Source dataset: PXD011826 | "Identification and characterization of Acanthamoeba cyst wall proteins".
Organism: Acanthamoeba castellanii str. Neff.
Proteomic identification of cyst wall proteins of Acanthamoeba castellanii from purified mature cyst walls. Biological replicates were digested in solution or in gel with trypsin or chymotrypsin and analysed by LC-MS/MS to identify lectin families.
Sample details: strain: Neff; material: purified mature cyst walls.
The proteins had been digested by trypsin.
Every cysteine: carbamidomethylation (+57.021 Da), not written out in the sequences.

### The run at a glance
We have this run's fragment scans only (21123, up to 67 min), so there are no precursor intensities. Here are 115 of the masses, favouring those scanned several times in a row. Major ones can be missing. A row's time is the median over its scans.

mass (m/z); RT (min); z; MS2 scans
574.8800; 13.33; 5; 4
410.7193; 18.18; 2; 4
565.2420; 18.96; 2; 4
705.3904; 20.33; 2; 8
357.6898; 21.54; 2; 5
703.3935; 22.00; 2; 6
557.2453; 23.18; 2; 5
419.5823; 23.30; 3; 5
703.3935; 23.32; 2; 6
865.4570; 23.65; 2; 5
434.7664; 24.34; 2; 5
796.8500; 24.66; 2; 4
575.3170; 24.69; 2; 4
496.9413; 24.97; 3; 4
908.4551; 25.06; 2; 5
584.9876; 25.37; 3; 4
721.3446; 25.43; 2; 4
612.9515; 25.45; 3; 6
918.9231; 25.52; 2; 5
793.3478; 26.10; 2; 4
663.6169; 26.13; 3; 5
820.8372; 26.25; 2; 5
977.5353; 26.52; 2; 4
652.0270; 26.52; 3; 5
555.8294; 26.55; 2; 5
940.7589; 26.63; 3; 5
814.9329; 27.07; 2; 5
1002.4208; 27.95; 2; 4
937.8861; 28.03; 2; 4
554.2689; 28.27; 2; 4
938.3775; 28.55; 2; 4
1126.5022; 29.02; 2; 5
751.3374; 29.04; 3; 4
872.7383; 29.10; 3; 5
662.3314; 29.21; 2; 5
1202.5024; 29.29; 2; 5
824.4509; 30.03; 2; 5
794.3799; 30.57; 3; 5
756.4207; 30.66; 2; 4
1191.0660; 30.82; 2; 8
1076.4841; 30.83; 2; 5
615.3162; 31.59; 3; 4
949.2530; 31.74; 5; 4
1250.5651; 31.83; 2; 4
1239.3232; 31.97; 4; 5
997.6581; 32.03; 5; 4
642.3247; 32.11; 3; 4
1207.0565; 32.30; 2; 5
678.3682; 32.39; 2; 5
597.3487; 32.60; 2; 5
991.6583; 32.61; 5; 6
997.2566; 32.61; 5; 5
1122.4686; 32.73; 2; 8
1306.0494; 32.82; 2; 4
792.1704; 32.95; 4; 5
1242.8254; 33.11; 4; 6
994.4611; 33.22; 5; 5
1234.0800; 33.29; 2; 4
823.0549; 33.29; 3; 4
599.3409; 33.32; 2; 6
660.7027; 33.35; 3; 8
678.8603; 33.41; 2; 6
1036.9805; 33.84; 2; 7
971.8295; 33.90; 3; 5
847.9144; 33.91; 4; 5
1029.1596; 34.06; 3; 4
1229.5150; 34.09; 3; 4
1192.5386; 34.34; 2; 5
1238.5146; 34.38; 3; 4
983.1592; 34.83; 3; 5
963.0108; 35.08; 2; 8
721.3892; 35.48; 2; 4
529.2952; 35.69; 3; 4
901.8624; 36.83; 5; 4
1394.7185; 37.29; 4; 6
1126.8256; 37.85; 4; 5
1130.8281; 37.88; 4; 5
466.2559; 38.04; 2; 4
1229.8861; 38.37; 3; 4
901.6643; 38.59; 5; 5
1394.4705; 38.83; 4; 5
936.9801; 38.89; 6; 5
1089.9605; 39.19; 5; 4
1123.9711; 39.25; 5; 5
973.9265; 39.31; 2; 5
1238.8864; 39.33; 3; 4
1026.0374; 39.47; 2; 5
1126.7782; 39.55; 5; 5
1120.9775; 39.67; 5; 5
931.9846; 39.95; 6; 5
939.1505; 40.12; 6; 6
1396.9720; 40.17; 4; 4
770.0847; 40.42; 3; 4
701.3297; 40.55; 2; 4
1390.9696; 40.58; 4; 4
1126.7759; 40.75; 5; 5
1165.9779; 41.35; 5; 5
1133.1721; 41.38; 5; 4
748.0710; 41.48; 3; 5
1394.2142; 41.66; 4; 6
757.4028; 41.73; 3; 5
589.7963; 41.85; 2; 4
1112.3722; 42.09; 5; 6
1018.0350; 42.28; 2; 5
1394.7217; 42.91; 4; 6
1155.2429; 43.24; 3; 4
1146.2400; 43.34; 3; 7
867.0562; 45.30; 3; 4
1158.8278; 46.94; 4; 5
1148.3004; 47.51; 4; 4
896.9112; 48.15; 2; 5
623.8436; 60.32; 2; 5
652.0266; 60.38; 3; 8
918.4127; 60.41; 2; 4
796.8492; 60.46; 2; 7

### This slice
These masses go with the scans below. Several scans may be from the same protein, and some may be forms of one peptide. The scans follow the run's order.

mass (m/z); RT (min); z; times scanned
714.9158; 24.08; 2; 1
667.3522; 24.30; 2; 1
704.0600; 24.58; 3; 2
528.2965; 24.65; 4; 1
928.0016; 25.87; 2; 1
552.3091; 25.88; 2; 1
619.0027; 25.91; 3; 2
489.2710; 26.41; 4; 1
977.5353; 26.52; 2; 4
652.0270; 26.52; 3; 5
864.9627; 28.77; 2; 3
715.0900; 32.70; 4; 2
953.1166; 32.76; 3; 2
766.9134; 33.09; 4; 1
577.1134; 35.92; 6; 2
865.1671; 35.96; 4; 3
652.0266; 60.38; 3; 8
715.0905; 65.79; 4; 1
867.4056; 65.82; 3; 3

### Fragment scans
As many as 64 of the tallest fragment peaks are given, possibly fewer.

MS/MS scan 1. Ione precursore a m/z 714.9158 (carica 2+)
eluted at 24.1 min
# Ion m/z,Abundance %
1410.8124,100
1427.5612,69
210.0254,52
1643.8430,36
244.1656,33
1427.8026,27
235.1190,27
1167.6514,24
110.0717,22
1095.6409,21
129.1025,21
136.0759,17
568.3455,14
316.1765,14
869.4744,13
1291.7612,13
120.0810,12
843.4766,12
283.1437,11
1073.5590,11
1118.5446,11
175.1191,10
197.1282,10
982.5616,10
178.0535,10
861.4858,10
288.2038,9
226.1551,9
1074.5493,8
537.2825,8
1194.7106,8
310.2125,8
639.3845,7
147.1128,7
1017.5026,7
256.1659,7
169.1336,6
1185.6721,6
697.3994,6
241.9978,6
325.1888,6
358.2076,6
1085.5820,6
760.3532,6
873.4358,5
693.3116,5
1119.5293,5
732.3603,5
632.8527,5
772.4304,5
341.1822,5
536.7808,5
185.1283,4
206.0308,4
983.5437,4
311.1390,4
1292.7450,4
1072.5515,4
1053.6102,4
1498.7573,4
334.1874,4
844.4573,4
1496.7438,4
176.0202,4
Peaks accounted for: y1 +K = 147.1128; y2 +P = 244.1656; y3 +N = 358.2076; y5 +PL = 568.3455; y6 +A = 639.3845; y8 +TE = 869.4744; y9 +L = 982.5616; y10 +I = 1095.6409; y11 +V = 1194.7106; y12 +P = 1291.7612; b2 +HP = 235.1190; b3 +V = 334.1874; b8 = 861.4858; b11 +PLN = 1185.6721; y1-H2O = 129.1025; y2-H2O = 226.1551; y3-NH3 = 341.1822; b3-H2O = 316.1765; b7-H2O = 772.4304; b8-H2O = 843.4766; b10-H2O = 1053.6102; b11-H2O = 1167.6514; b12-H2O++ = 632.8527; int(PVI) = 310.2125; int(PLN) = 325.1888; immonium H = 110.0717
Assignment: HPVILTEAPLNPK
Match confidence: 0.50
Next best: HPVLLTEAPLNPK 0.50
I/L variants: identical fragment masses.
Protein: Actin-1, putative (ACA1_036280, L8HCZ7)

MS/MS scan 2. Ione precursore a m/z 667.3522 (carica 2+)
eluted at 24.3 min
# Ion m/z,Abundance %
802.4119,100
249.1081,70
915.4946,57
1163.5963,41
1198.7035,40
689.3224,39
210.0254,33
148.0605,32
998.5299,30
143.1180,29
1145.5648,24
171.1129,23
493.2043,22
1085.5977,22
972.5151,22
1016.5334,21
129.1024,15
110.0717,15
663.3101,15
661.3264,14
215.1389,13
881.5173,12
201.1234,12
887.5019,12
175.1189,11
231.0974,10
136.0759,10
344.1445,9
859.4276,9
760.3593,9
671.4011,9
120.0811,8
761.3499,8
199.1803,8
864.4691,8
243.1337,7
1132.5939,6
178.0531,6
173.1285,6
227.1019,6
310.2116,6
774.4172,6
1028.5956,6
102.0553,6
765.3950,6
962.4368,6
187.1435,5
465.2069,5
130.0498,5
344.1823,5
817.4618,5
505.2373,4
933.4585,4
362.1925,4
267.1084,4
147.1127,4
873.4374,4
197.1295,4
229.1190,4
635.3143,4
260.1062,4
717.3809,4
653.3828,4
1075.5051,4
Peaks accounted for: y1 +E = 148.0605; y2 +T = 249.1081; y3 +L = 362.1925; y6 +PVI = 671.4011; y10 = 1163.5963; b2 +VA = 171.1129; b6 = 663.3101; b7 +P = 760.3593; b8 +V = 859.4276; b9 +I = 972.5151; b10 +L = 1085.5977; y1-H2O = 130.0498; y2-H2O = 231.0974; y3-H2O = 344.1823; y6-H2O = 653.3828; a2 = 143.1180; a6 = 635.3143; int(PVI) = 310.2116; int(PEEH) = 493.2043; int(PEEHPV) = 689.3224; immonium E = 102.0553; immonium H = 110.0717
Assignment: VAPEEHPVILTE
Match confidence: 0.50
Next best: VAPEEHPVLLTE 0.50
I/L variants: identical fragment masses.
Protein: Actin-1, putative (ACA1_036280, L8HCZ7)

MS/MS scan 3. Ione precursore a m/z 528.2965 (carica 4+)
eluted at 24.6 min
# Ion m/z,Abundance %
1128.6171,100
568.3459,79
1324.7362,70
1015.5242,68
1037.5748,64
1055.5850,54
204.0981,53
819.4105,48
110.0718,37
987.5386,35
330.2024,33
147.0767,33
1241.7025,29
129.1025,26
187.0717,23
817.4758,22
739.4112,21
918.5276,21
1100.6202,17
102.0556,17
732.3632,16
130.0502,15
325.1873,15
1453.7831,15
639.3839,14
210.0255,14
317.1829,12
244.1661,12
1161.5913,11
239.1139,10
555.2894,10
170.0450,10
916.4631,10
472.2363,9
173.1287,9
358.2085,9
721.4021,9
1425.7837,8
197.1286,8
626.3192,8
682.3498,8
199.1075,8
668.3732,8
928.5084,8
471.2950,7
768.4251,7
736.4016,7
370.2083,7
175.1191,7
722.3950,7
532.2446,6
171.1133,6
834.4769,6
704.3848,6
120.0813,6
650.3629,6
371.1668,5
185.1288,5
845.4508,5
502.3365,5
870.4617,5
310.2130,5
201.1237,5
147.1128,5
Peaks accounted for: y1 +K = 147.1128; y2 +P = 244.1661; y3 +N = 358.2085; y4 +L = 471.2950; y5 +P = 568.3459; y6 +A = 639.3839; y7 +E = 768.4251; b6 = 682.3498; b7 +H = 819.4105; b8 +P = 916.4631; b9 +V = 1015.5242; b10 +I = 1128.6171; b11 +L = 1241.7025; b13++ +TE = 736.4016; y1-H2O = 129.1025; b12-H2O = 1324.7362; b13-H2O = 1453.7831; a9 = 987.5386; a10 = 1100.6202; prec++ = 1055.5850; int(VA) = 171.1133; int(PV) = 197.1286; int(PVI) = 310.2130; int(PLN) = 325.1873; immonium E = 102.0556; immonium H = 110.0718
Assignment: RVAPEEHPVILTEAPLNPK
Match confidence: 0.50
Next best: RVAPEEHPVLLTEAPLNPK 0.50
I/L variants: identical fragment masses.
Protein: Actin-1, putative (ACA1_036280, L8HCZ7)

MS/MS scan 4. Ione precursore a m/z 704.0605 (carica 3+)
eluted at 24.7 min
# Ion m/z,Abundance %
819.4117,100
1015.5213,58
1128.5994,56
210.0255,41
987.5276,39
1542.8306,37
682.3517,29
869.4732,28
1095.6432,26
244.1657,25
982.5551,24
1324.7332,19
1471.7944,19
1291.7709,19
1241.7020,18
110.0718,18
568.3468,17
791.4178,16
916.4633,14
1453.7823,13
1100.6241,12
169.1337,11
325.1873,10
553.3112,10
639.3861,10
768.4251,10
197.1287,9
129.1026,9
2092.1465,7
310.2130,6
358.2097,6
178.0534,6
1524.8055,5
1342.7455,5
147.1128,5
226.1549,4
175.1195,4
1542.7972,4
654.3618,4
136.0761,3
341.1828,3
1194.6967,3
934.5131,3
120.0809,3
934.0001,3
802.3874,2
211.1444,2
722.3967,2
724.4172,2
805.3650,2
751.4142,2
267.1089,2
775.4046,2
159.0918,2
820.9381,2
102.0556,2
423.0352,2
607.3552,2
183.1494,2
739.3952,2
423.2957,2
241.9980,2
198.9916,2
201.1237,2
Peaks accounted for: y1 +K = 147.1128; y2 +P = 244.1657; y3 +N = 358.2097; y5 +PL = 568.3468; y6 +A = 639.3861; y7 +E = 768.4251; y8 +T = 869.4732; y9 +L = 982.5551; y10 +I = 1095.6432; y11 +V = 1194.6967; y12 +P = 1291.7709; b5 = 553.3112; b6 +E = 682.3517; b7 +H = 819.4117; b8 +P = 916.4633; b9 +V = 1015.5213; b11 +IL = 1241.7020; b12 +T = 1342.7455; b13 +E = 1471.7944; b14 +A = 1542.8306; b17++ +PLN = 934.0001; y1-H2O = 129.1026; y2-H2O = 226.1549; y3-NH3 = 341.1828; b2-NH3++ = 120.0809; b7-NH3 = 802.3874; b12-H2O = 1324.7332; b13-H2O = 1453.7823; b14-H2O = 1524.8055; a6 = 654.3618; a7 = 791.4178; int(PV-CO) = 169.1337; int(PL-CO) = 183.1494; int(PV) = 197.1287; int(PL) = 211.1444; int(EH) = 267.1089; int(PVI) = 310.2130; int(PLN) = 325.1873; int(PVIL) = 423.2957; immonium E = 102.0556; immonium H = 110.0718
Assignment: RVAPEEHPVILTEAPLNPK
Match confidence: 0.50
Next best: RVAPEEHPVLLTEAPLNPK 0.50
I/L variants: identical fragment masses.
Protein: Actin-1, putative (ACA1_036280, L8HCZ7)

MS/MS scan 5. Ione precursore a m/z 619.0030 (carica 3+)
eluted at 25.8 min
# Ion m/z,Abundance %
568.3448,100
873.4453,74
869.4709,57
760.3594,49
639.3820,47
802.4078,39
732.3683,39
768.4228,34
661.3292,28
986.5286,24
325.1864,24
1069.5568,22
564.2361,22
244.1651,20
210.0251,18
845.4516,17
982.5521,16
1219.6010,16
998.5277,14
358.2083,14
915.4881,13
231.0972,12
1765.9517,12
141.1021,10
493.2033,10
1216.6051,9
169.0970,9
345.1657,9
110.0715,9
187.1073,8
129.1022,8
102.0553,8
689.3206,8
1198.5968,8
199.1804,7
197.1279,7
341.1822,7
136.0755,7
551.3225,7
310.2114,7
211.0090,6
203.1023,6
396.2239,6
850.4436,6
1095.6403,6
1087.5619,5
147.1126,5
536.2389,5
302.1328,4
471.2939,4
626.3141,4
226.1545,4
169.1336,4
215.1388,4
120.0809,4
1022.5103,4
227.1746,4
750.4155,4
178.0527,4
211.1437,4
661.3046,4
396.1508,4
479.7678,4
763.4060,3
Peaks accounted for: y1 +K = 147.1126; y2 +P = 244.1651; y3 +N = 358.2083; y4 +L = 471.2939; y5 +P = 568.3448; y6 +A = 639.3820; y7 +E = 768.4228; y8 +T = 869.4709; y9 +L = 982.5521; y10 +I = 1095.6403; b2 +AP = 169.0970; b5 +EEH = 564.2361; b7 +PV = 760.3594; b8 +I = 873.4453; b9 +L = 986.5286; y1-H2O = 129.1022; y2-H2O = 226.1545; y3-NH3 = 341.1822; y5-NH3 = 551.3225; y7-H2O = 750.4155; y16-H2O = 1765.9517; b10-H2O = 1069.5568; a2 = 141.1021; a7 = 732.3683; a8 = 845.4516; int(PV-CO) = 169.1336; int(PV) = 197.1279; int(IL-CO) = 199.1804; int(TE-CO) = 203.1023; int(PL) = 211.1437; int(LT) = 215.1388; int(IL) = 227.1746; int(TE) = 231.0972; int(TEA) = 302.1328; int(PVI) = 310.2114; int(PLN) = 325.1864; int(EEH) = 396.1508; int(APLN) = 396.2239; int(PEEH) = 493.2033; int(PEEHPV) = 689.3206; immonium E = 102.0553; immonium H = 110.0715
Assignment: APEEHPVILTEAPLNPK
Match confidence: 0.50
Next best: APEEHPVLLTEAPLNPK 0.50
I/L variants: identical fragment masses.
Protein: Actin-1, putative (ACA1_036280, L8HCZ7)

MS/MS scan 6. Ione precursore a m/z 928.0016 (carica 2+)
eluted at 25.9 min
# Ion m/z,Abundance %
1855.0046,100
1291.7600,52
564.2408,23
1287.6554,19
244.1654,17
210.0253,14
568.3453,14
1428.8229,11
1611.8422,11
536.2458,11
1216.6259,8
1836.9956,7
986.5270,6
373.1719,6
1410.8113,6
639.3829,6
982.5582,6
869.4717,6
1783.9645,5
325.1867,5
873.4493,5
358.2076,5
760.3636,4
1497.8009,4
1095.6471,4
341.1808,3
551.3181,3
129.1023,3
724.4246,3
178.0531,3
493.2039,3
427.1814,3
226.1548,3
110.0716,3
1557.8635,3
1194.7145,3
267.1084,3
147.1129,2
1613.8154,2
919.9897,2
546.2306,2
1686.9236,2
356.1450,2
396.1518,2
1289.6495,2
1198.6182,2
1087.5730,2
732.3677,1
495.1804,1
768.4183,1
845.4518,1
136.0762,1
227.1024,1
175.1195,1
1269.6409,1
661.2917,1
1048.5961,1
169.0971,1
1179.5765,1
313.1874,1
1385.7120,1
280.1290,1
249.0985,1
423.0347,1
Peaks accounted for: y1 +K = 147.1129; y2 +P = 244.1654; y3 +N = 358.2076; y5 +PL = 568.3453; y6 +A = 639.3829; y7 +E = 768.4183; y8 +T = 869.4717; y9 +L = 982.5582; y10 +I = 1095.6471; y11 +V = 1194.7145; y12 +P = 1291.7600; y13 +H = 1428.8229; y14 +E = 1557.8635; y15 +E = 1686.9236; y16 +P = 1783.9645; b2 +AP = 169.0971; b4 +EE = 427.1814; b5 +H = 564.2408; b6 +P = 661.2917; b7 +V = 760.3636; b8 +I = 873.4493; b9 +L = 986.5270; b10 +T = 1087.5730; b11 +E = 1216.6259; b12 +A = 1287.6554; b14 +PL = 1497.8009; b15 +N = 1611.8422; y1-H2O = 129.1023; y2-H2O = 226.1548; y3-NH3 = 341.1808; y5-NH3 = 551.3181; y13-H2O = 1410.8113; b3-H2O = 280.1290; b5-H2O = 546.2306; b11-H2O = 1198.6182; b12-H2O = 1269.6409; a5 = 536.2458; a7 = 732.3677; a8 = 845.4518; prec = 1855.0046; int(PE) = 227.1024; int(EH-H2O) = 249.0985; int(EH) = 267.1084; int(PLN) = 325.1867; int(PEE) = 356.1450; int(EEH) = 396.1518; int(PEEH) = 493.2039; immonium H = 110.0716
Assignment: APEEHPVILTEAPLNPK
Match confidence: 0.50
Next best: APEEHPVLLTEAPLNPK 0.50
I/L variants: identical fragment masses.
Protein: Actin-1, putative (ACA1_036280, L8HCZ7)

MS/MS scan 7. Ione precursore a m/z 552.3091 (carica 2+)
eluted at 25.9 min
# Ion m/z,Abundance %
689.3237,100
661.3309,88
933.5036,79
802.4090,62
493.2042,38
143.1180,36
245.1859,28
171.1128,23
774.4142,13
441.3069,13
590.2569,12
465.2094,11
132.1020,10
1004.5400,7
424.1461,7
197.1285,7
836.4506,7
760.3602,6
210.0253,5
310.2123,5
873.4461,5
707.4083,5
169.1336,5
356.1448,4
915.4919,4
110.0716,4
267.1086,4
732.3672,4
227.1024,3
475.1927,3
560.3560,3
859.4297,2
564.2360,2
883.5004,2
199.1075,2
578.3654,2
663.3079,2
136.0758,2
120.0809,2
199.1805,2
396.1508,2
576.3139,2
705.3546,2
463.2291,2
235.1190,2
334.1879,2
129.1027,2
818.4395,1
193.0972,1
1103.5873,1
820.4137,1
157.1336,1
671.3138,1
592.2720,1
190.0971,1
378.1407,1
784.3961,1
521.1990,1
Peaks accounted for: y1 +L = 132.1020; y2 +I = 245.1859; y4 +PV = 441.3069; y5 +H = 578.3654; y6 +E = 707.4083; y7 +E = 836.4506; y8 +P = 933.5036; y9 +A = 1004.5400; b2 +VA = 171.1128; b6 = 663.3079; b7 +P = 760.3602; b8 +V = 859.4297; y7-H2O = 818.4395; y8-H2O = 915.4919; a2 = 143.1180; a7 = 732.3672; int(PVI) = 310.2123; int(HPV) = 334.1879; int(PEE) = 356.1448; int(EEH-H2O) = 378.1407; int(EEH) = 396.1508; int(EHPV) = 463.2291; int(PEEH) = 493.2042; int(PEEHP) = 590.2569; int(PEEHPV) = 689.3237; immonium H = 110.0716
Assignment: VAPEEHPVIL
Match confidence: 0.50
Next best: VAPEEHPVLL 0.50
I/L variants: identical fragment masses.
Protein: Actin-1, putative (ACA1_036280, L8HCZ7)

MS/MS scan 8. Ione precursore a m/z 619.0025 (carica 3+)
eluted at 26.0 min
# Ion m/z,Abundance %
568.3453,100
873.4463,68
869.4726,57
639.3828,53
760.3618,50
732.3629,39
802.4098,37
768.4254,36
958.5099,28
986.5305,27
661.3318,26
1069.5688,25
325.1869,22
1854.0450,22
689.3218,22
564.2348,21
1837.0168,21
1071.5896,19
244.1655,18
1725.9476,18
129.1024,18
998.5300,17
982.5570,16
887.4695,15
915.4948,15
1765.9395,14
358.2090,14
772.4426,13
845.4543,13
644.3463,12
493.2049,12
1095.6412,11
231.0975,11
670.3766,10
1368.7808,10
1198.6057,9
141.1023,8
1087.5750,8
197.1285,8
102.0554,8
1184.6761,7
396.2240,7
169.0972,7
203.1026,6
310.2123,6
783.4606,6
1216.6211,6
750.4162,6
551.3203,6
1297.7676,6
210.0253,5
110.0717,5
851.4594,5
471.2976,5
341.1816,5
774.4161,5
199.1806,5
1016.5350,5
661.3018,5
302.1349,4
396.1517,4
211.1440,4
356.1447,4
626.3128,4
Peaks accounted for: y2 +PK = 244.1655; y3 +N = 358.2090; y4 +L = 471.2976; y5 +P = 568.3453; y6 +A = 639.3828; y7 +E = 768.4254; y8 +T = 869.4726; y9 +L = 982.5570; y10 +I = 1095.6412; b2 +AP = 169.0972; b7 = 760.3618; b8 +I = 873.4463; b9 +L = 986.5305; b10 +T = 1087.5750; b11 +E = 1216.6211; y1-H2O = 129.1024; y3-NH3 = 341.1816; y5-NH3 = 551.3203; y7-H2O = 750.4162; y8-H2O = 851.4594; y16-H2O = 1765.9395; b10-H2O = 1069.5688; b11-H2O = 1198.6057; a2 = 141.1023; a7 = 732.3629; a8 = 845.4543; int(PV) = 197.1285; int(TE-CO) = 203.1026; int(PL) = 211.1440; int(TE) = 231.0975; int(TEA) = 302.1349; int(PVI) = 310.2123; int(PLN) = 325.1869; int(PEE) = 356.1447; int(EEH) = 396.1517; int(APLN) = 396.2240; int(PEEH) = 493.2049; int(PEEHPV) = 689.3218; immonium E = 102.0554; immonium H = 110.0717
Assignment: APEEHPVILTEAPLNPK
Match confidence: 0.50
Next best: APEEHPVLLTEAPLNPK 0.50
I/L variants: identical fragment masses.
Protein: Actin-1, putative (ACA1_036280, L8HCZ7)

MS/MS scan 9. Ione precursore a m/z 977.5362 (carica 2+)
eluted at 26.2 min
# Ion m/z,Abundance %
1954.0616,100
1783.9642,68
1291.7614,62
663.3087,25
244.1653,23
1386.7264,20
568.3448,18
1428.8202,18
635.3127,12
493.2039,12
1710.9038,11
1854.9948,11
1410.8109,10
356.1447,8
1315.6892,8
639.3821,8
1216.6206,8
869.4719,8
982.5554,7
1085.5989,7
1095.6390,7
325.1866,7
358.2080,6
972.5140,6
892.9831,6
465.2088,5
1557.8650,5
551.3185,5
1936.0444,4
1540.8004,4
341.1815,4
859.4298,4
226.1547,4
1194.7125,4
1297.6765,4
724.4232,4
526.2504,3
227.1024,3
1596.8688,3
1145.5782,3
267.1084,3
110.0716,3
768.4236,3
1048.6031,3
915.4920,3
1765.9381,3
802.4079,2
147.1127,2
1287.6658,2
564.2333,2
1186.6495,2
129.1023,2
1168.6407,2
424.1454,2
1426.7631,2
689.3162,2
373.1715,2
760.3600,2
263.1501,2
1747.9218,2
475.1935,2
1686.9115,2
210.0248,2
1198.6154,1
Peaks accounted for: y1 +K = 147.1127; y2 +P = 244.1653; y3 +N = 358.2080; y5 +PL = 568.3448; y6 +A = 639.3821; y7 +E = 768.4236; y8 +T = 869.4719; y9 +L = 982.5554; y10 +L = 1095.6390; y11 +V = 1194.7125; y12 +P = 1291.7614; y13 +H = 1428.8202; y14 +E = 1557.8650; y15 +E = 1686.9115; y16 +P = 1783.9642; y17 +A = 1854.9948; b5 = 526.2504; b6 +H = 663.3087; b7 +P = 760.3600; b8 +V = 859.4298; b9 +L = 972.5140; b10 +L = 1085.5989; b11 +T = 1186.6495; b12 +E = 1315.6892; b13 +A = 1386.7264; b15 +PL = 1596.8688; b16 +N = 1710.9038; y1-H2O = 129.1023; y2-H2O = 226.1547; y3-NH3 = 341.1815; y5-NH3 = 551.3185; y13-H2O = 1410.8109; y16-H2O = 1765.9381; b11-H2O = 1168.6407; b12-H2O = 1297.6765; a6 = 635.3127; prec = 1954.0616; int(PE) = 227.1024; int(EH) = 267.1084; int(PLN) = 325.1866; int(PEE) = 356.1447; int(PEEH) = 493.2039; immonium H = 110.0716
Assignment: VAPEEHPVLLTEAPLNPK
Match confidence: 0.90
Next best: VAPEEHPVILTEAPLNPK 0.05
I/L variants: identical fragment masses.
Protein: Actin-1, putative (ACA1_036280, L8HCZ7)

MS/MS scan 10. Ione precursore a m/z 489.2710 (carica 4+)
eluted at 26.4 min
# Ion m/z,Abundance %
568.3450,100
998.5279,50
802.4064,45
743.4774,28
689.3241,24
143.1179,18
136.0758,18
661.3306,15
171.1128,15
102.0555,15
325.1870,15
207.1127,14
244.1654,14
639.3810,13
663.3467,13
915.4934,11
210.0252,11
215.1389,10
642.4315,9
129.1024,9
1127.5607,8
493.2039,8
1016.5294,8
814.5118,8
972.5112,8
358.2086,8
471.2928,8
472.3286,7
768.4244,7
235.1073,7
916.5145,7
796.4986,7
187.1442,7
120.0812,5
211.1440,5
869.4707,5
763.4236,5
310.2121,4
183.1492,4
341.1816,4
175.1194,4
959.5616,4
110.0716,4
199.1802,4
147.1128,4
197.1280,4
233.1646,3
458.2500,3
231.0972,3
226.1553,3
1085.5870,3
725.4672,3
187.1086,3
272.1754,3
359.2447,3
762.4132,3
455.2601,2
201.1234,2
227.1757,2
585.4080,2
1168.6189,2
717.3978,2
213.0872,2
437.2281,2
Same neutral mass as scan 9, at another charge and at about the same time. Shared peaks include scan 9's b9, y1, y2, y3, y5, y6, y7 and y8.
Peaks accounted for: y1 +K = 147.1128; y2 +P = 244.1654; y3 +N = 358.2086; y4 +L = 471.2928; y5 +P = 568.3450; y6 +A = 639.3810; y7 +E = 768.4244; y8 +T = 869.4707; b2 +VA = 171.1128; b9 = 972.5112; y1-H2O = 129.1024; y2-H2O = 226.1553; y3-NH3 = 341.1816; a2 = 143.1179; int(PVL) = 310.2121; int(PLN) = 325.1870; int(PEEH) = 493.2039; int(PEEHPV) = 689.3241; immonium E = 102.0555; immonium H = 110.0716
Assignment: VAPEEHPVLLTEAPLNPK
Match confidence: 0.90
Next best: VAPEEHPVILTEAPLNPK 0.05
I/L variants: identical fragment masses.
Protein: Actin-1, putative (ACA1_036280, L8HCZ7)

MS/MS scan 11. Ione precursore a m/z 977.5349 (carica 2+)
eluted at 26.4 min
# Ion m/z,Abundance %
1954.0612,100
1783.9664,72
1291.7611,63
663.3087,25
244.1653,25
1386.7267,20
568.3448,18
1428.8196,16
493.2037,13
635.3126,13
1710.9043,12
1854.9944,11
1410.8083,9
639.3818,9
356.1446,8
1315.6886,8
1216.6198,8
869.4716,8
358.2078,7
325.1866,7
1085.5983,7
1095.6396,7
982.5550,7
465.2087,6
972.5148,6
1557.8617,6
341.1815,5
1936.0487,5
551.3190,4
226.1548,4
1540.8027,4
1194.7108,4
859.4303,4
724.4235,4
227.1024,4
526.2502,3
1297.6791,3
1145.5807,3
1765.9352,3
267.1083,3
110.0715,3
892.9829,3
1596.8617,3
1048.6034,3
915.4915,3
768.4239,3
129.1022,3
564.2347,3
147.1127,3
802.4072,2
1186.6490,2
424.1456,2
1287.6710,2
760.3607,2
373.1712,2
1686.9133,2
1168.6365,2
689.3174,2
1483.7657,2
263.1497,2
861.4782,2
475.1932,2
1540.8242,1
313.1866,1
Same neutral mass as scan 10, in a different charge state and at about the same time. The peaks in common include that scan's b9, y1, y2, y3, y5, y6, y7 and y8.
Peaks accounted for: y1 +K = 147.1127; y2 +P = 244.1653; y3 +N = 358.2078; y5 +PL = 568.3448; y6 +A = 639.3818; y7 +E = 768.4239; y8 +T = 869.4716; y9 +L = 982.5550; y10 +L = 1095.6396; y11 +V = 1194.7108; y12 +P = 1291.7611; y13 +H = 1428.8196; y14 +E = 1557.8617; y15 +E = 1686.9133; y16 +P = 1783.9664; y17 +A = 1854.9944; b5 = 526.2502; b6 +H = 663.3087; b7 +P = 760.3607; b8 +V = 859.4303; b9 +L = 972.5148; b10 +L = 1085.5983; b11 +T = 1186.6490; b12 +E = 1315.6886; b13 +A = 1386.7267; b14 +P = 1483.7657; b15 +L = 1596.8617; b16 +N = 1710.9043; y1-H2O = 129.1022; y2-H2O = 226.1548; y3-NH3 = 341.1815; y5-NH3 = 551.3190; y13-H2O = 1410.8083; y14-NH3 = 1540.8242; y16-H2O = 1765.9352; b11-H2O = 1168.6365; b12-H2O = 1297.6791; a6 = 635.3126; prec = 1954.0612; int(PE) = 227.1024; int(EH) = 267.1083; int(PLN) = 325.1866; int(PEE) = 356.1446; int(PEEH) = 493.2037; immonium H = 110.0715
Assignment: VAPEEHPVLLTEAPLNPK
Match confidence: 0.90
Next best: VAPEEHPVILTEAPLNPK 0.05
I/L variants: identical fragment masses.
Protein: Actin-1, putative (ACA1_036280, L8HCZ7)

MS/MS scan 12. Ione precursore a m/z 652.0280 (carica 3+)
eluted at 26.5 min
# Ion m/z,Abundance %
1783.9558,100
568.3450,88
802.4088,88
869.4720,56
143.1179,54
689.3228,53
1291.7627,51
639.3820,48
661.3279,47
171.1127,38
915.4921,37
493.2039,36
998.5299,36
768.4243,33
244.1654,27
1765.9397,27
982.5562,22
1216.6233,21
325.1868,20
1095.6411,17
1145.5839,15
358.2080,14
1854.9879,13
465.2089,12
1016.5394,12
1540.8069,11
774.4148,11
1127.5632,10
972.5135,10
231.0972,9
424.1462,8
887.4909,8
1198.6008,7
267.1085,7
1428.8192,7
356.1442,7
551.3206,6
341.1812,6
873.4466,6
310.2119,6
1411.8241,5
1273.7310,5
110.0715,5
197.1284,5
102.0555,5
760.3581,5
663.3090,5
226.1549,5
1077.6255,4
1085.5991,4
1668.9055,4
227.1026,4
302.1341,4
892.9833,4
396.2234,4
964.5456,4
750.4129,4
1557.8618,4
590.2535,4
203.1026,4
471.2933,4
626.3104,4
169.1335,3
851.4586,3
The same neutral mass as scan 9, in a different charge state and at about the same time. Recurring here: scan 9's y8, y9, y10, y12, y13, y14, y16 and y17.
Peaks accounted for: y2 +PK = 244.1654; y3 +N = 358.2080; y4 +L = 471.2933; y5 +P = 568.3450; y6 +A = 639.3820; y7 +E = 768.4243; y8 +T = 869.4720; y9 +L = 982.5562; y10 +L = 1095.6411; y12 +PV = 1291.7627; y13 +H = 1428.8192; y14 +E = 1557.8618; y16 +PE = 1783.9558; y17 +A = 1854.9879; b2 +VA = 171.1127; b6 = 663.3090; b7 +P = 760.3581; b9 +VL = 972.5135; b10 +L = 1085.5991; y2-H2O = 226.1549; y3-NH3 = 341.1812; y5-NH3 = 551.3206; y7-H2O = 750.4129; y8-H2O = 851.4586; y9-H2O = 964.5456; y10-H2O = 1077.6255; y15-H2O = 1668.9055; y16-H2O = 1765.9397; a2 = 143.1179; int(PV-CO) = 169.1335; int(PV) = 197.1284; int(TE-CO) = 203.1026; int(PE) = 227.1026; int(TE) = 231.0972; int(EH) = 267.1085; int(TEA) = 302.1341; int(PVL) = 310.2119; int(PLN) = 325.1868; int(PEE) = 356.1442; int(APLN) = 396.2234; int(PEEH) = 493.2039; int(PEEHP) = 590.2535; int(PEEHPV) = 689.3228; immonium E = 102.0555; immonium H = 110.0715
Assignment: VAPEEHPVLLTEAPLNPK
Match confidence: 0.90
Next best: VAPEEHPVILTEAPLNPK 0.05
I/L variants: identical fragment masses.
Protein: Actin-1, putative (ACA1_036280, L8HCZ7)

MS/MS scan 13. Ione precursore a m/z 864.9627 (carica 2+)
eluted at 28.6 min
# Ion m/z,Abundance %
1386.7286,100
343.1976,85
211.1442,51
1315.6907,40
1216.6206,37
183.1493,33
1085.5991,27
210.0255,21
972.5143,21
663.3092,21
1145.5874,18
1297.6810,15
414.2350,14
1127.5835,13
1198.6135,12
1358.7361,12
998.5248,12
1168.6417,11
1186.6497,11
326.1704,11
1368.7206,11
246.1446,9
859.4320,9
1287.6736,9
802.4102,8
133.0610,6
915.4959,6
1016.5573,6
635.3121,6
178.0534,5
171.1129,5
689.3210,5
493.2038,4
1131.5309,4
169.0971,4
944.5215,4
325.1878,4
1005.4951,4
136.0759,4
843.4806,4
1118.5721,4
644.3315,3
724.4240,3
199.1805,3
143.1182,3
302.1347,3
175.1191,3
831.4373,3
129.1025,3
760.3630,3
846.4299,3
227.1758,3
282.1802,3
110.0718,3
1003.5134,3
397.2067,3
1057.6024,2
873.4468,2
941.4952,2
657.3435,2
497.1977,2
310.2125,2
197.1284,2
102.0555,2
Peaks accounted for: y1 +N = 133.0610; y2 +L = 246.1446; y3 +P = 343.1976; y4 +A = 414.2350; y6 +TE = 644.3315; b2 +VA = 171.1129; b4 +PE = 397.2067; b6 +EH = 663.3092; b7 +P = 760.3630; b8 +V = 859.4320; b9 +I = 972.5143; b10 +L = 1085.5991; b11 +T = 1186.6497; b12 +E = 1315.6907; b13 +A = 1386.7286; y3-H2O = 325.1878; y3-NH3 = 326.1704; b11-H2O = 1168.6417; b12-H2O = 1297.6810; b13-H2O = 1368.7206; a2 = 143.1182; a6 = 635.3121; a8 = 831.4373; a9 = 944.5215; a10 = 1057.6024; a13 = 1358.7361; int(AP) = 169.0971; int(PL-CO) = 183.1493; int(PV) = 197.1284; int(IL-CO) = 199.1805; int(PL) = 211.1442; int(IL) = 227.1758; int(APL) = 282.1802; int(TEA) = 302.1347; int(PVI) = 310.2125; int(PEEH) = 493.2038; int(PEEHPV) = 689.3210; immonium E = 102.0555; immonium H = 110.0718
Assignment: VAPEEHPVILTEAPLN
Match confidence: 0.50
Next best: VAPEEHPVLLTEAPLN 0.50
I/L variants: identical fragment masses.
Protein: Actin-1, putative (ACA1_036280, L8HCZ7)

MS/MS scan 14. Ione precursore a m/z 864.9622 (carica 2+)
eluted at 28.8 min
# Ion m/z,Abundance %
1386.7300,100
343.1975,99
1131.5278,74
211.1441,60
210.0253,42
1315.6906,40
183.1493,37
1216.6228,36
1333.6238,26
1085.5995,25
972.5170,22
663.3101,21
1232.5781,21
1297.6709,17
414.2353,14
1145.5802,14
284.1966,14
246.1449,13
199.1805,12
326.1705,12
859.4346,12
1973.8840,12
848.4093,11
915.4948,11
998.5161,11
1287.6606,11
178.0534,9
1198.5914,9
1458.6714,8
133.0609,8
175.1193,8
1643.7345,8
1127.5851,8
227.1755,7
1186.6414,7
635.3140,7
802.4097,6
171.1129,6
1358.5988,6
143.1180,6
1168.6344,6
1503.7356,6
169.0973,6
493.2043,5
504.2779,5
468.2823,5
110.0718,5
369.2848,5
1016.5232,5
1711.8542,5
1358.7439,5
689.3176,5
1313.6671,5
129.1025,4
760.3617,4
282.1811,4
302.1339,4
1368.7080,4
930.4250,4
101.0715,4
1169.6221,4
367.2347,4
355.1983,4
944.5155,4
Peaks accounted for: y1 +N = 133.0609; y2 +L = 246.1449; y3 +P = 343.1975; y4 +A = 414.2353; b2 +VA = 171.1129; b6 = 663.3101; b7 +P = 760.3617; b8 +V = 859.4346; b9 +I = 972.5170; b10 +L = 1085.5995; b11 +T = 1186.6414; b12 +E = 1315.6906; b13 +A = 1386.7300; y3-NH3 = 326.1705; b11-H2O = 1168.6344; b12-H2O = 1297.6709; b13-H2O = 1368.7080; a2 = 143.1180; a6 = 635.3140; a9 = 944.5155; int(AP) = 169.0973; int(PL-CO) = 183.1493; int(IL-CO) = 199.1805; int(PL) = 211.1441; int(IL) = 227.1755; int(APL) = 282.1811; int(TEA) = 302.1339; int(PEEH) = 493.2043; immonium H = 110.0718
Assignment: VAPEEHPVILTEAPLN
Match confidence: 0.50
Next best: VAPEEHPVLLTEAPLN 0.50
I/L variants: identical fragment masses.
Protein: Actin-1, putative (ACA1_036280, L8HCZ7)

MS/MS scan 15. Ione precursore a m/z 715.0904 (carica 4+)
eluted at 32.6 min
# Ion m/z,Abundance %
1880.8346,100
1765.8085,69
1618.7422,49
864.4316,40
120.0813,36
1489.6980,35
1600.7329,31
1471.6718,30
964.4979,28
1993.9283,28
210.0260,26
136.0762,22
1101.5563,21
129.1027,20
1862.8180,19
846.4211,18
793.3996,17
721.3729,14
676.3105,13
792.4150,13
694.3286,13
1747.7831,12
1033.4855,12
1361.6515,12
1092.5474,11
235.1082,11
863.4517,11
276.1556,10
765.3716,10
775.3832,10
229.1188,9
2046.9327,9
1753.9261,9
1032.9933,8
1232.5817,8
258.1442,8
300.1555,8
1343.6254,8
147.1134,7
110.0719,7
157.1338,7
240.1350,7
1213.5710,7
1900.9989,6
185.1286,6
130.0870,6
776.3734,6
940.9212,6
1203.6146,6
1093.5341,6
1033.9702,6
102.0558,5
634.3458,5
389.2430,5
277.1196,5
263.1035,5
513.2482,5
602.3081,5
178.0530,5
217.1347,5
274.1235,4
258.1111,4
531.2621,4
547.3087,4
Peaks accounted for: y1 +K = 147.1134; y2 +E = 276.1556; y3 +L = 389.2430; y5 +SA = 547.3087; y6 +S = 634.3458; y7 +S = 721.3729; y8 +A = 792.4150; y9 +A = 863.4517; y10 +T = 964.4979; y11 +H = 1101.5563; y12 +M = 1232.5817; y13 +E = 1361.6515; y14 +Q = 1489.6980; y15 +E = 1618.7422; y16 +F = 1765.8085; y17 +D = 1880.8346; y17++ = 940.9212; y18 +L = 1993.9283; y19++ +A = 1032.9933; y21+++ +YV = 776.3734; b2 +EK = 258.1442; b4 +LC = 531.2621; b5 +Y = 694.3286; b6 +V = 793.3996; b7 +A = 864.4316; b9 +LD = 1092.5474; b17++ = 1033.4855; y1-H2O = 129.1027; y1-NH3 = 130.0870; y13-H2O = 1343.6254; y14-H2O = 1471.6718; y15-H2O = 1600.7329; y16-H2O = 1747.7831; y17-H2O = 1862.8180; y19-H2O = 2046.9327; b2-H2O = 240.1350; b4-H2O = 513.2482; b5-H2O = 676.3105; b6-H2O = 775.3832; b7-H2O = 846.4211; a1 = 102.0558; int(AL-CO) = 157.1338; int(AL) = 185.1286; int(LD) = 229.1188; int(DF-CO) = 235.1082; int(EQ) = 258.1111; int(DF) = 263.1035; int(LC) = 274.1235; int(FE) = 277.1196; int(ALD) = 300.1555; immonium H = 110.0719; immonium F = 120.0813; immonium Y = 136.0762
Assignment: EKLCYVALDFEQEMHTAASSSALEK
Match confidence: 0.99
Next best: nothing close
Protein: Actin-1, putative (ACA1_036280, L8HCZ7)

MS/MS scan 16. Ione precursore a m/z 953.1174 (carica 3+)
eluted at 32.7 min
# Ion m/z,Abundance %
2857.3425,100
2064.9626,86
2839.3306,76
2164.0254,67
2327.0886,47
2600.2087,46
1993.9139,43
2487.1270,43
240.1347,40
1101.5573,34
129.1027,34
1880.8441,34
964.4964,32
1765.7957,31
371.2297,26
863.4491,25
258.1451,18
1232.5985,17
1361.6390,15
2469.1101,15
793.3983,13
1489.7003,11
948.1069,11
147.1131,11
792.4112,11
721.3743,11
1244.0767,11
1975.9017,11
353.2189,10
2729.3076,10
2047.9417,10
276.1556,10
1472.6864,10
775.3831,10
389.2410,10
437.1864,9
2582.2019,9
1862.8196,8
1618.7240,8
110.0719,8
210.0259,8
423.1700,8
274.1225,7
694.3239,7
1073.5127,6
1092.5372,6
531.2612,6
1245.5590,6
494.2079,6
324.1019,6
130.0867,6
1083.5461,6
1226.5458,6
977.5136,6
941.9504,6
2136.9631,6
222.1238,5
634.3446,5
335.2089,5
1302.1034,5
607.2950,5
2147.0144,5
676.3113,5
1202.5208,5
Same neutral mass as scan 15, in a different charge state and at about the same time. Shared peaks include that scan's y10, y11, y12, y13, y14, y16, y17 and y18.
Peaks accounted for: y1 +K = 147.1131; y2 +E = 276.1556; y3 +L = 389.2410; y6 +SSA = 634.3446; y7 +S = 721.3743; y8 +A = 792.4112; y9 +A = 863.4491; y10 +T = 964.4964; y11 +H = 1101.5573; y12 +M = 1232.5985; y13 +E = 1361.6390; y14 +Q = 1489.7003; y16 +FE = 1765.7957; y17 +D = 1880.8441; y18 +L = 1993.9139; y19 +A = 2064.9626; y20 +V = 2164.0254; y21 +Y = 2327.0886; y22 +C = 2487.1270; y23 +L = 2600.2087; b2 +EK = 258.1451; b3 +L = 371.2297; b4 +C = 531.2612; b5 +Y = 694.3239; b6 +V = 793.3983; b8 +AL = 977.5136; b9 +D = 1092.5372; b18 = 2136.9631; b22 = 2469.1101; b23 +L = 2582.2019; y1-H2O = 129.1027; y1-NH3 = 130.0867; y11-H2O = 1083.5461; y17-H2O = 1862.8196; y18-H2O = 1975.9017; y20-NH3 = 2147.0144; y20-H2O++ = 1073.5127; b2-H2O = 240.1347; b3-H2O = 353.2189; b5-H2O = 676.3113; b6-H2O = 775.3831; b17-H2O = 2047.9417; b22-NH3++ = 1226.5458; prec = 2857.3425; int(LC) = 274.1225; int(CY) = 324.1019; int(CYV) = 423.1700; int(LCY) = 437.1864; int(CYVA) = 494.2079; immonium H = 110.0719
Assignment: EKLCYVALDFEQEMHTAASSSALEK
Match confidence: 0.99
Next best: nothing close
Protein: Actin-1, putative (ACA1_036280, L8HCZ7)

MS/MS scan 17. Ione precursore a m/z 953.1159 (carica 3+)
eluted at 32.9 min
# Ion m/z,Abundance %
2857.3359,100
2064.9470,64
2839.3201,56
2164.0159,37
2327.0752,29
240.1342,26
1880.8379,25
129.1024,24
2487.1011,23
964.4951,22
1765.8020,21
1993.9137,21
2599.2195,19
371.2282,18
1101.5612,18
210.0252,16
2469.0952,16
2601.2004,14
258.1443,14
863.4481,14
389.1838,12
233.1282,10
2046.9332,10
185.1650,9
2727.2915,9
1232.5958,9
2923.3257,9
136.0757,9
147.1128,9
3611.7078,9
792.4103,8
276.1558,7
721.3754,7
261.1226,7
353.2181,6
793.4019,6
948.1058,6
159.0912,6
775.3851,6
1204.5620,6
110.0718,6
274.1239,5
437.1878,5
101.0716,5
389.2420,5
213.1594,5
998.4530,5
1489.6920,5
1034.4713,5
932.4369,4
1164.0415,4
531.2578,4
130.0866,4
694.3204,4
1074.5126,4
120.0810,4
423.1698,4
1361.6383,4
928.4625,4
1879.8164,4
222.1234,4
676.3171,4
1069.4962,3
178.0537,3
Same precursor as scan 16 and at about the same time. The peaks in common include that scan's y14, y16, y17, y18, y19, y20, y21 and y22.
Peaks accounted for: y1 +K = 147.1128; y2 +E = 276.1558; y3 +L = 389.2420; y7 = 721.3754; y8 +A = 792.4103; y9 +A = 863.4481; y10 +T = 964.4951; y11 +H = 1101.5612; y12 +M = 1232.5958; y13 +E = 1361.6383; y14 +Q = 1489.6920; y16 +FE = 1765.8020; y17 +D = 1880.8379; y18 +L = 1993.9137; y19 +A = 2064.9470; y20 +V = 2164.0159; y21 +Y = 2327.0752; y21++ = 1164.0415; y22 +C = 2487.1011; b2 +EK = 258.1443; b3 +L = 371.2282; b4 +C = 531.2578; b5 +Y = 694.3204; b6 +V = 793.4019; b22 = 2469.0952; y1-H2O = 129.1024; y1-NH3 = 130.0866; y19-H2O = 2046.9332; b2-H2O = 240.1342; b3-H2O = 353.2181; b5-H2O = 676.3171; b6-H2O = 775.3851; b9-H2O = 1074.5126; prec = 2857.3359; int(LC) = 274.1239; int(CYV) = 423.1698; int(LCY) = 437.1878; immonium Q = 101.0716; immonium H = 110.0718; immonium F = 120.0810; immonium Y = 136.0757
Assignment: EKLCYVALDFEQEMHTAASSSALEK
Match confidence: 0.99
Next best: nothing close
Protein: Actin-1, putative (ACA1_036280, L8HCZ7)

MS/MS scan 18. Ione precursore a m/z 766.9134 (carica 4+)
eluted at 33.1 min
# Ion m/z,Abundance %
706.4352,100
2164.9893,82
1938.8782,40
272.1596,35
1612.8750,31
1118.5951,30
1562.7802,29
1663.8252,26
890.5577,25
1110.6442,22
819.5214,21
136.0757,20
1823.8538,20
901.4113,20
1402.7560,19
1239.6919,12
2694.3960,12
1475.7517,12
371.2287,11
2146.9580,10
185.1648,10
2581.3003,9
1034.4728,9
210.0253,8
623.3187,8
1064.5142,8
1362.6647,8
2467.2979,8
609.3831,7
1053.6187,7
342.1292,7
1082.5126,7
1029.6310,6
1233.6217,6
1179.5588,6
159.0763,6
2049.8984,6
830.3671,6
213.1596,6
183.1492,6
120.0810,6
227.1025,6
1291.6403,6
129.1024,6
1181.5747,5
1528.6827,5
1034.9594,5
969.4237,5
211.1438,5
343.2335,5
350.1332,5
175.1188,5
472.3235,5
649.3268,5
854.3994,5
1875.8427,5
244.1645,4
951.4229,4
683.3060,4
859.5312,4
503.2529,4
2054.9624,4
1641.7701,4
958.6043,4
Peaks accounted for: y1 +R = 175.1188; y4 +AIL = 472.3235; y5 +H = 609.3831; y6 +P = 706.4352; y7 +L = 819.5214; y8 +A = 890.5577; y9 +Y = 1053.6187; y10 +G = 1110.6442; y11 +E = 1239.6919; y12 +Y = 1402.7560; y14 +PI = 1612.8750; y24 = 2581.3003; y25 +L = 2694.3960; b2 +TG = 159.0763; b3 +I = 272.1596; b4 +V = 371.2287; a3 = 244.1645; a4 = 343.2335; int(PI-CO) = 183.1492; int(IV-CO) = 185.1648; int(PI) = 211.1438; int(IV) = 213.1596; int(YEG) = 350.1332; int(PIYE) = 503.2529; immonium Y = 136.0757
Assignment: TGIVLDSGDGVTHTVPIYEGYALPHAILR
Match confidence: 0.90
Next best: nothing close
Protein: Actin-1, putative (ACA1_036280, L8HCZ7)

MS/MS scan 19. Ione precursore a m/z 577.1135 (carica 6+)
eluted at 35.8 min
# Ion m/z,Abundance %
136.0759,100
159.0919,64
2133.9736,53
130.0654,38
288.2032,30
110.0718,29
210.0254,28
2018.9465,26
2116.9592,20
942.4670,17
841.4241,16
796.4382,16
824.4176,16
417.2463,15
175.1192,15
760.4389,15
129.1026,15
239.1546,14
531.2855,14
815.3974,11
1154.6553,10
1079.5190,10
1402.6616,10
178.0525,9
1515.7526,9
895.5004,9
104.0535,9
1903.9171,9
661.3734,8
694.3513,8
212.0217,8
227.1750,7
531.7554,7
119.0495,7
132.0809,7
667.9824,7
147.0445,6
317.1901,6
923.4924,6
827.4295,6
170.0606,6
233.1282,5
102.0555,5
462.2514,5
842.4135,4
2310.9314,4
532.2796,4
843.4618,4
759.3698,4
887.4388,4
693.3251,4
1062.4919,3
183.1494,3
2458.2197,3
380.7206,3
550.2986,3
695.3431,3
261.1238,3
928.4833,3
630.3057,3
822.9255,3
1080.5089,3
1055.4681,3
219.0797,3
Peaks accounted for: y1 +R = 175.1192; y2 +L = 288.2032; y3 +E = 417.2463; y4 +N = 531.2855; y5 +Y = 694.3513; y6 +F = 841.4241; y7 +T = 942.4670; y8 +H = 1079.5190; y10 +WH = 1402.6616; y11 +I = 1515.7526; y14 +MEK = 1903.9171; y15 +D = 2018.9465; y16 +D = 2133.9736; b2 +YP = 261.1238; b7 = 824.4176; b8 +V = 923.4924; b8++ = 462.2514; y8-NH3 = 1062.4919; y8-NH3++ = 531.7554; y16-NH3 = 2116.9592; b6-H2O = 693.3251; a2 = 233.1282; a7 = 796.4382; a8 = 895.5004; immonium E = 102.0555; immonium M = 104.0535; immonium H = 110.0718; immonium Y = 136.0759; immonium W = 159.0919
Assignment: YPIE(+14.02)HGIVTNWDDMEKIWHHTFYNELR
Match confidence: 0.85
Next best: nothing close
Protein: Actin-1, putative (ACA1_036280, L8HCZ7)

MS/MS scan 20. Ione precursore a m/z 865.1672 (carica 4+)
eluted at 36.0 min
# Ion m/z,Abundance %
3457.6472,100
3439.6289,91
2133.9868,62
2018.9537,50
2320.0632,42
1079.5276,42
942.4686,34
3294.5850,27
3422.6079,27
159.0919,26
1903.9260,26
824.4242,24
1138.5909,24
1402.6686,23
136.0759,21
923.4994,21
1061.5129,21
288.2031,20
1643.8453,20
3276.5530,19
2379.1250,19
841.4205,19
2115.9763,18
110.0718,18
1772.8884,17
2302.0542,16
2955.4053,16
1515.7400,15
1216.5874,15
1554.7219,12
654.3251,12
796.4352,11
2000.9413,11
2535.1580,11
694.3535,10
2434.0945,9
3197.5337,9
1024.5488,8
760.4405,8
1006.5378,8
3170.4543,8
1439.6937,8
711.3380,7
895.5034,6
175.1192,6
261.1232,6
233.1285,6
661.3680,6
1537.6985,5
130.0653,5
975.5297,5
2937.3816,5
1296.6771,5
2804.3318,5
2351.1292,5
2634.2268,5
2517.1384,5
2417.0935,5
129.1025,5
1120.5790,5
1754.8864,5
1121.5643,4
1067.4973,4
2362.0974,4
The same neutral mass as scan 19, in a different charge state and at about the same time. The peaks in common include that scan's y6, y7, y8, y10, y11, y14, y15 and y16.
Peaks accounted for: y1 +R = 175.1192; y2 +L = 288.2031; y5 +YNE = 694.3535; y6 +F = 841.4205; y7 +T = 942.4686; y8 +H = 1079.5276; y9 +H = 1216.5874; y10 +W = 1402.6686; y11 +I = 1515.7400; y12 +K = 1643.8453; y13 +E = 1772.8884; y14 +M = 1903.9260; y15 +D = 2018.9537; y16 +D = 2133.9868; y16++ = 1067.4973; y17 +W = 2320.0632; y18 +N = 2434.0945; y19 +T = 2535.1580; y20 +V = 2634.2268; y22 +GI = 2804.3318; y25 +IE(+14.02)H = 3197.5337; y26 +P = 3294.5850; b2 +YP = 261.1232; b5 +IE(+14.02)H = 654.3251; b7 +GI = 824.4242; b8 +V = 923.4994; b9 +T = 1024.5488; b10 +N = 1138.5909; b12 +WD = 1439.6937; b13 +D = 1554.7219; b19 = 2379.1250; b25 = 3170.4543; y8-H2O = 1061.5129; y13-H2O = 1754.8864; y15-H2O = 2000.9413; y16-H2O = 2115.9763; y17-H2O = 2302.0542; y18-NH3 = 2417.0935; y19-H2O = 2517.1384; y26-H2O = 3276.5530; b9-H2O = 1006.5378; b10-H2O = 1120.5790; b10-NH3 = 1121.5643; b13-NH3 = 1537.6985; b19-NH3 = 2362.0974; a2 = 233.1285; a7 = 796.4352; a8 = 895.5034; a19 = 2351.1292; prec = 3457.6472; int(PIE(+14.02)HGI) = 661.3680; immonium H = 110.0718; immonium Y = 136.0759; immonium W = 159.0919
Assignment: YPIE(+14.02)HGIVTNWDDMEKIWHHTFYNELR
Match confidence: 0.85
Next best: nothing close
Protein: Actin-1, putative (ACA1_036280, L8HCZ7)

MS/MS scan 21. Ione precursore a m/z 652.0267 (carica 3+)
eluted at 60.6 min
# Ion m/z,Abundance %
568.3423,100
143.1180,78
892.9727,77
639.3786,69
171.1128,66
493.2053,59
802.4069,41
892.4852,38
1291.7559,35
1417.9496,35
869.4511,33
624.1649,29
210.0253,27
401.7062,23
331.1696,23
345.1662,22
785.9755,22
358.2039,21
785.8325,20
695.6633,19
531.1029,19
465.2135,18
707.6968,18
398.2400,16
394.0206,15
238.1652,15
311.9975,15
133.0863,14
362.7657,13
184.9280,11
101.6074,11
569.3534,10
The same neutral mass as scan 9, at another charge, but 34 min later. Recurring here: that scan's y3, y5, y6 and y12.
Peaks accounted for: y3 +NPK = 358.2039; y5 +PL = 568.3423; y6 +A = 639.3786; y12 = 1291.7559; y16++ = 892.4852; b2 +VA = 171.1128; a2 = 143.1180; int(PEEH) = 493.2053
Assignment: VAPEEHPVLLTEAPLNPK
Match confidence: 0.85
Next best: VAPEEHPVILTEAPLNPK 0.05
I/L variants: identical fragment masses.
Protein: Actin-1, putative (ACA1_036280, L8HCZ7)

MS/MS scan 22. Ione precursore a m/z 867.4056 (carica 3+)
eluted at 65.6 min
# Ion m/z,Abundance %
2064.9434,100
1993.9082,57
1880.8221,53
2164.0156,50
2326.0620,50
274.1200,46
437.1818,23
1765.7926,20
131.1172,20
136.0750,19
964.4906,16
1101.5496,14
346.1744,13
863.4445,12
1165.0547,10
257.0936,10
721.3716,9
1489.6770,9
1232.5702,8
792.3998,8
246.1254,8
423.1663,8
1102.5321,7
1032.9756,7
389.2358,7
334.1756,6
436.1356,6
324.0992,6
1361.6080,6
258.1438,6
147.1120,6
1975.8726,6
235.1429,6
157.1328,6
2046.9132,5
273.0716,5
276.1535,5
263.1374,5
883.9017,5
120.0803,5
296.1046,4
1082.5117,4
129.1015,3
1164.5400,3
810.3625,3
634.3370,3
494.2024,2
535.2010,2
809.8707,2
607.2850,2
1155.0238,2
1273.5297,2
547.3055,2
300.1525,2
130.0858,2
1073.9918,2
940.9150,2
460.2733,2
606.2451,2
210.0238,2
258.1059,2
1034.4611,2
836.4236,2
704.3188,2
Relative to scan 17, the neutral mass is about 257.13 Da lighter. The peaks in common include scan 17's y10, y11, y14, y16, y17, y18, y19 and y20. Shifted by that mass: that scan's b4 to 274.1200 (b2 here), b5 to 437.1818 (b3 here).
Peaks accounted for: y1 +K = 147.1120; y2 +E = 276.1535; y3 +L = 389.2358; y4 +A = 460.2733; y5 +S = 547.3055; y6 +S = 634.3370; y7 +S = 721.3716; y8 +A = 792.3998; y9 +A = 863.4445; y10 +T = 964.4906; y11 +H = 1101.5496; y14 +QEM = 1489.6770; y15++ +E = 809.8707; y16 +F = 1765.7926; y17 +D = 1880.8221; y17++ = 940.9150; y18 +L = 1993.9082; y19 +A = 2064.9434; y19++ = 1032.9756; y20 +V = 2164.0156; y20++ = 1082.5117; b2 +LC = 274.1200; b3 +Y = 437.1818; b5 +VA = 607.2850; y1-H2O = 129.1015; y1-NH3 = 130.0858; y2-H2O = 258.1438; y18-H2O = 1975.8726; y19-H2O = 2046.9132; y20-NH3++ = 1073.9918; y21-H2O++ = 1155.0238; a2 = 246.1254; int(YV-CO) = 235.1429; int(EQ) = 258.1059; int(YV) = 263.1374; int(CY-CO) = 296.1046; int(ALD) = 300.1525; int(CY) = 324.0992; int(YVA) = 334.1756; int(CYV) = 423.1663; int(CYVA) = 494.2024; immonium F = 120.0803; immonium Y = 136.0750
Assignment: LCYVALDFEQEMHTAASSSALEK
Match confidence: 0.99
Next best: nothing close
Protein: Actin-1, putative (ACA1_036280, L8HCZ7)

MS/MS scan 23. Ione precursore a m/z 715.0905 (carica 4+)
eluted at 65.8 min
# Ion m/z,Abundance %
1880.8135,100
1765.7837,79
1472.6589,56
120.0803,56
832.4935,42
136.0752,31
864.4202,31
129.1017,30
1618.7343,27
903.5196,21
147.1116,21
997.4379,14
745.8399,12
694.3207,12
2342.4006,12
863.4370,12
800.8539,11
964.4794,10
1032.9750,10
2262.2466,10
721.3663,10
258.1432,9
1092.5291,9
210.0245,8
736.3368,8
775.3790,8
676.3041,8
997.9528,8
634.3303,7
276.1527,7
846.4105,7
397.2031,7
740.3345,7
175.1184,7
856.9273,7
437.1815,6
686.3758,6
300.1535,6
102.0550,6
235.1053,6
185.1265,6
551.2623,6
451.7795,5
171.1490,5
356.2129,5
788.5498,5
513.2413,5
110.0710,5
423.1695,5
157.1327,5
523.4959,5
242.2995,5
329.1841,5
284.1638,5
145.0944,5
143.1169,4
The same precursor as scan 15, but 33 min later. The peaks in common include scan 15's y6, y7, y9, y10, y15, y16, y17 and y19++.
Peaks accounted for: y1 +K = 147.1116; y2 +E = 276.1527; y6 = 634.3303; y7 +S = 721.3663; y9 +AA = 863.4370; y10 +T = 964.4794; y15 = 1618.7343; y16 +F = 1765.7837; y17 +D = 1880.8135; y18++ +L = 997.4379; y19++ +A = 1032.9750; b2 +EK = 258.1432; b5 +LCY = 694.3207; b6++ +V = 397.2031; b7 +A = 864.4202; b9 +LD = 1092.5291; b16++ = 997.9528; y1-H2O = 129.1017; y14-NH3 = 1472.6589; y14-H2O++ = 736.3368; y15-H2O++ = 800.8539; b4-H2O = 513.2413; b5-H2O = 676.3041; b6-H2O = 775.3790; b7-H2O = 846.4105; b12-NH3++ = 740.3345; a1 = 102.0550; int(AL-CO) = 157.1327; int(AL) = 185.1265; int(ALD) = 300.1535; int(LCY) = 437.1815; immonium H = 110.0710; immonium F = 120.0803; immonium Y = 136.0752
Assignment: EKLCYVALDFEQEMHTAASSSALEK
Match confidence: 0.99
Next best: nothing close
Protein: Actin-1, putative (ACA1_036280, L8HCZ7)

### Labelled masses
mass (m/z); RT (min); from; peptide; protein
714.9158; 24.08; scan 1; HPVILTEAPLNPK (I or L uncertain); Actin-1, putative (L8HCZ7)
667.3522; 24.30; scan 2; VAPEEHPVILTE (I or L uncertain); Actin-1, putative (L8HCZ7)
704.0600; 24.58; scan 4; RVAPEEHPVILTEAPLNPK (I or L uncertain); Actin-1, putative (L8HCZ7)
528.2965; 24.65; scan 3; RVAPEEHPVILTEAPLNPK (I or L uncertain); Actin-1, putative (L8HCZ7)
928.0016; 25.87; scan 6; APEEHPVILTEAPLNPK (I or L uncertain); Actin-1, putative (L8HCZ7)
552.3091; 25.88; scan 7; VAPEEHPVIL (I or L uncertain); Actin-1, putative (L8HCZ7)
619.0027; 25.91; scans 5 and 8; APEEHPVILTEAPLNPK (I or L uncertain); Actin-1, putative (L8HCZ7)
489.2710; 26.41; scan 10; VAPEEHPVLLTEAPLNPK; Actin-1, putative (L8HCZ7)
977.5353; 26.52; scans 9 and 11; VAPEEHPVLLTEAPLNPK; Actin-1, putative (L8HCZ7)
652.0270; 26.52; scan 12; VAPEEHPVLLTEAPLNPK; Actin-1, putative (L8HCZ7)
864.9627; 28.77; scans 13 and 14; VAPEEHPVILTEAPLN (I or L uncertain); Actin-1, putative (L8HCZ7)
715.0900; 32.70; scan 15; EKLCYVALDFEQEMHTAASSSALEK; Actin-1, putative (L8HCZ7)
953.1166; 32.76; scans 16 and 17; EKLCYVALDFEQEMHTAASSSALEK; Actin-1, putative (L8HCZ7)
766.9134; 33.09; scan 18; TGIVLDSGDGVTHTVPIYEGYALPHAILR; Actin-1, putative (L8HCZ7)
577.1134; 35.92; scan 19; YPIE(+14.02)HGIVTNWDDMEKIWHHTFYNELR; Actin-1, putative (L8HCZ7)
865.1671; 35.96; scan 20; YPIE(+14.02)HGIVTNWDDMEKIWHHTFYNELR; Actin-1, putative (L8HCZ7)
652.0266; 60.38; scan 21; VAPEEHPVLLTEAPLNPK; Actin-1, putative (L8HCZ7)
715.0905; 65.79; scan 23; EKLCYVALDFEQEMHTAASSSALEK; Actin-1, putative (L8HCZ7)
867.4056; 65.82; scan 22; LCYVALDFEQEMHTAASSSALEK; Actin-1, putative (L8HCZ7)

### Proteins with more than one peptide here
- Scans 1, 2, 3, 4, 5, 6, 7, 8, 9, 10, 11, 12, 13, 14, 15, 16, 17, 18, 19, 20, 21, 22 and 23: 11 peptides of Actin-1, putative (ACA1_036280, L8HCZ7). These scans cover residues 69-113, 149-177 and 214-238 of its 375 residues.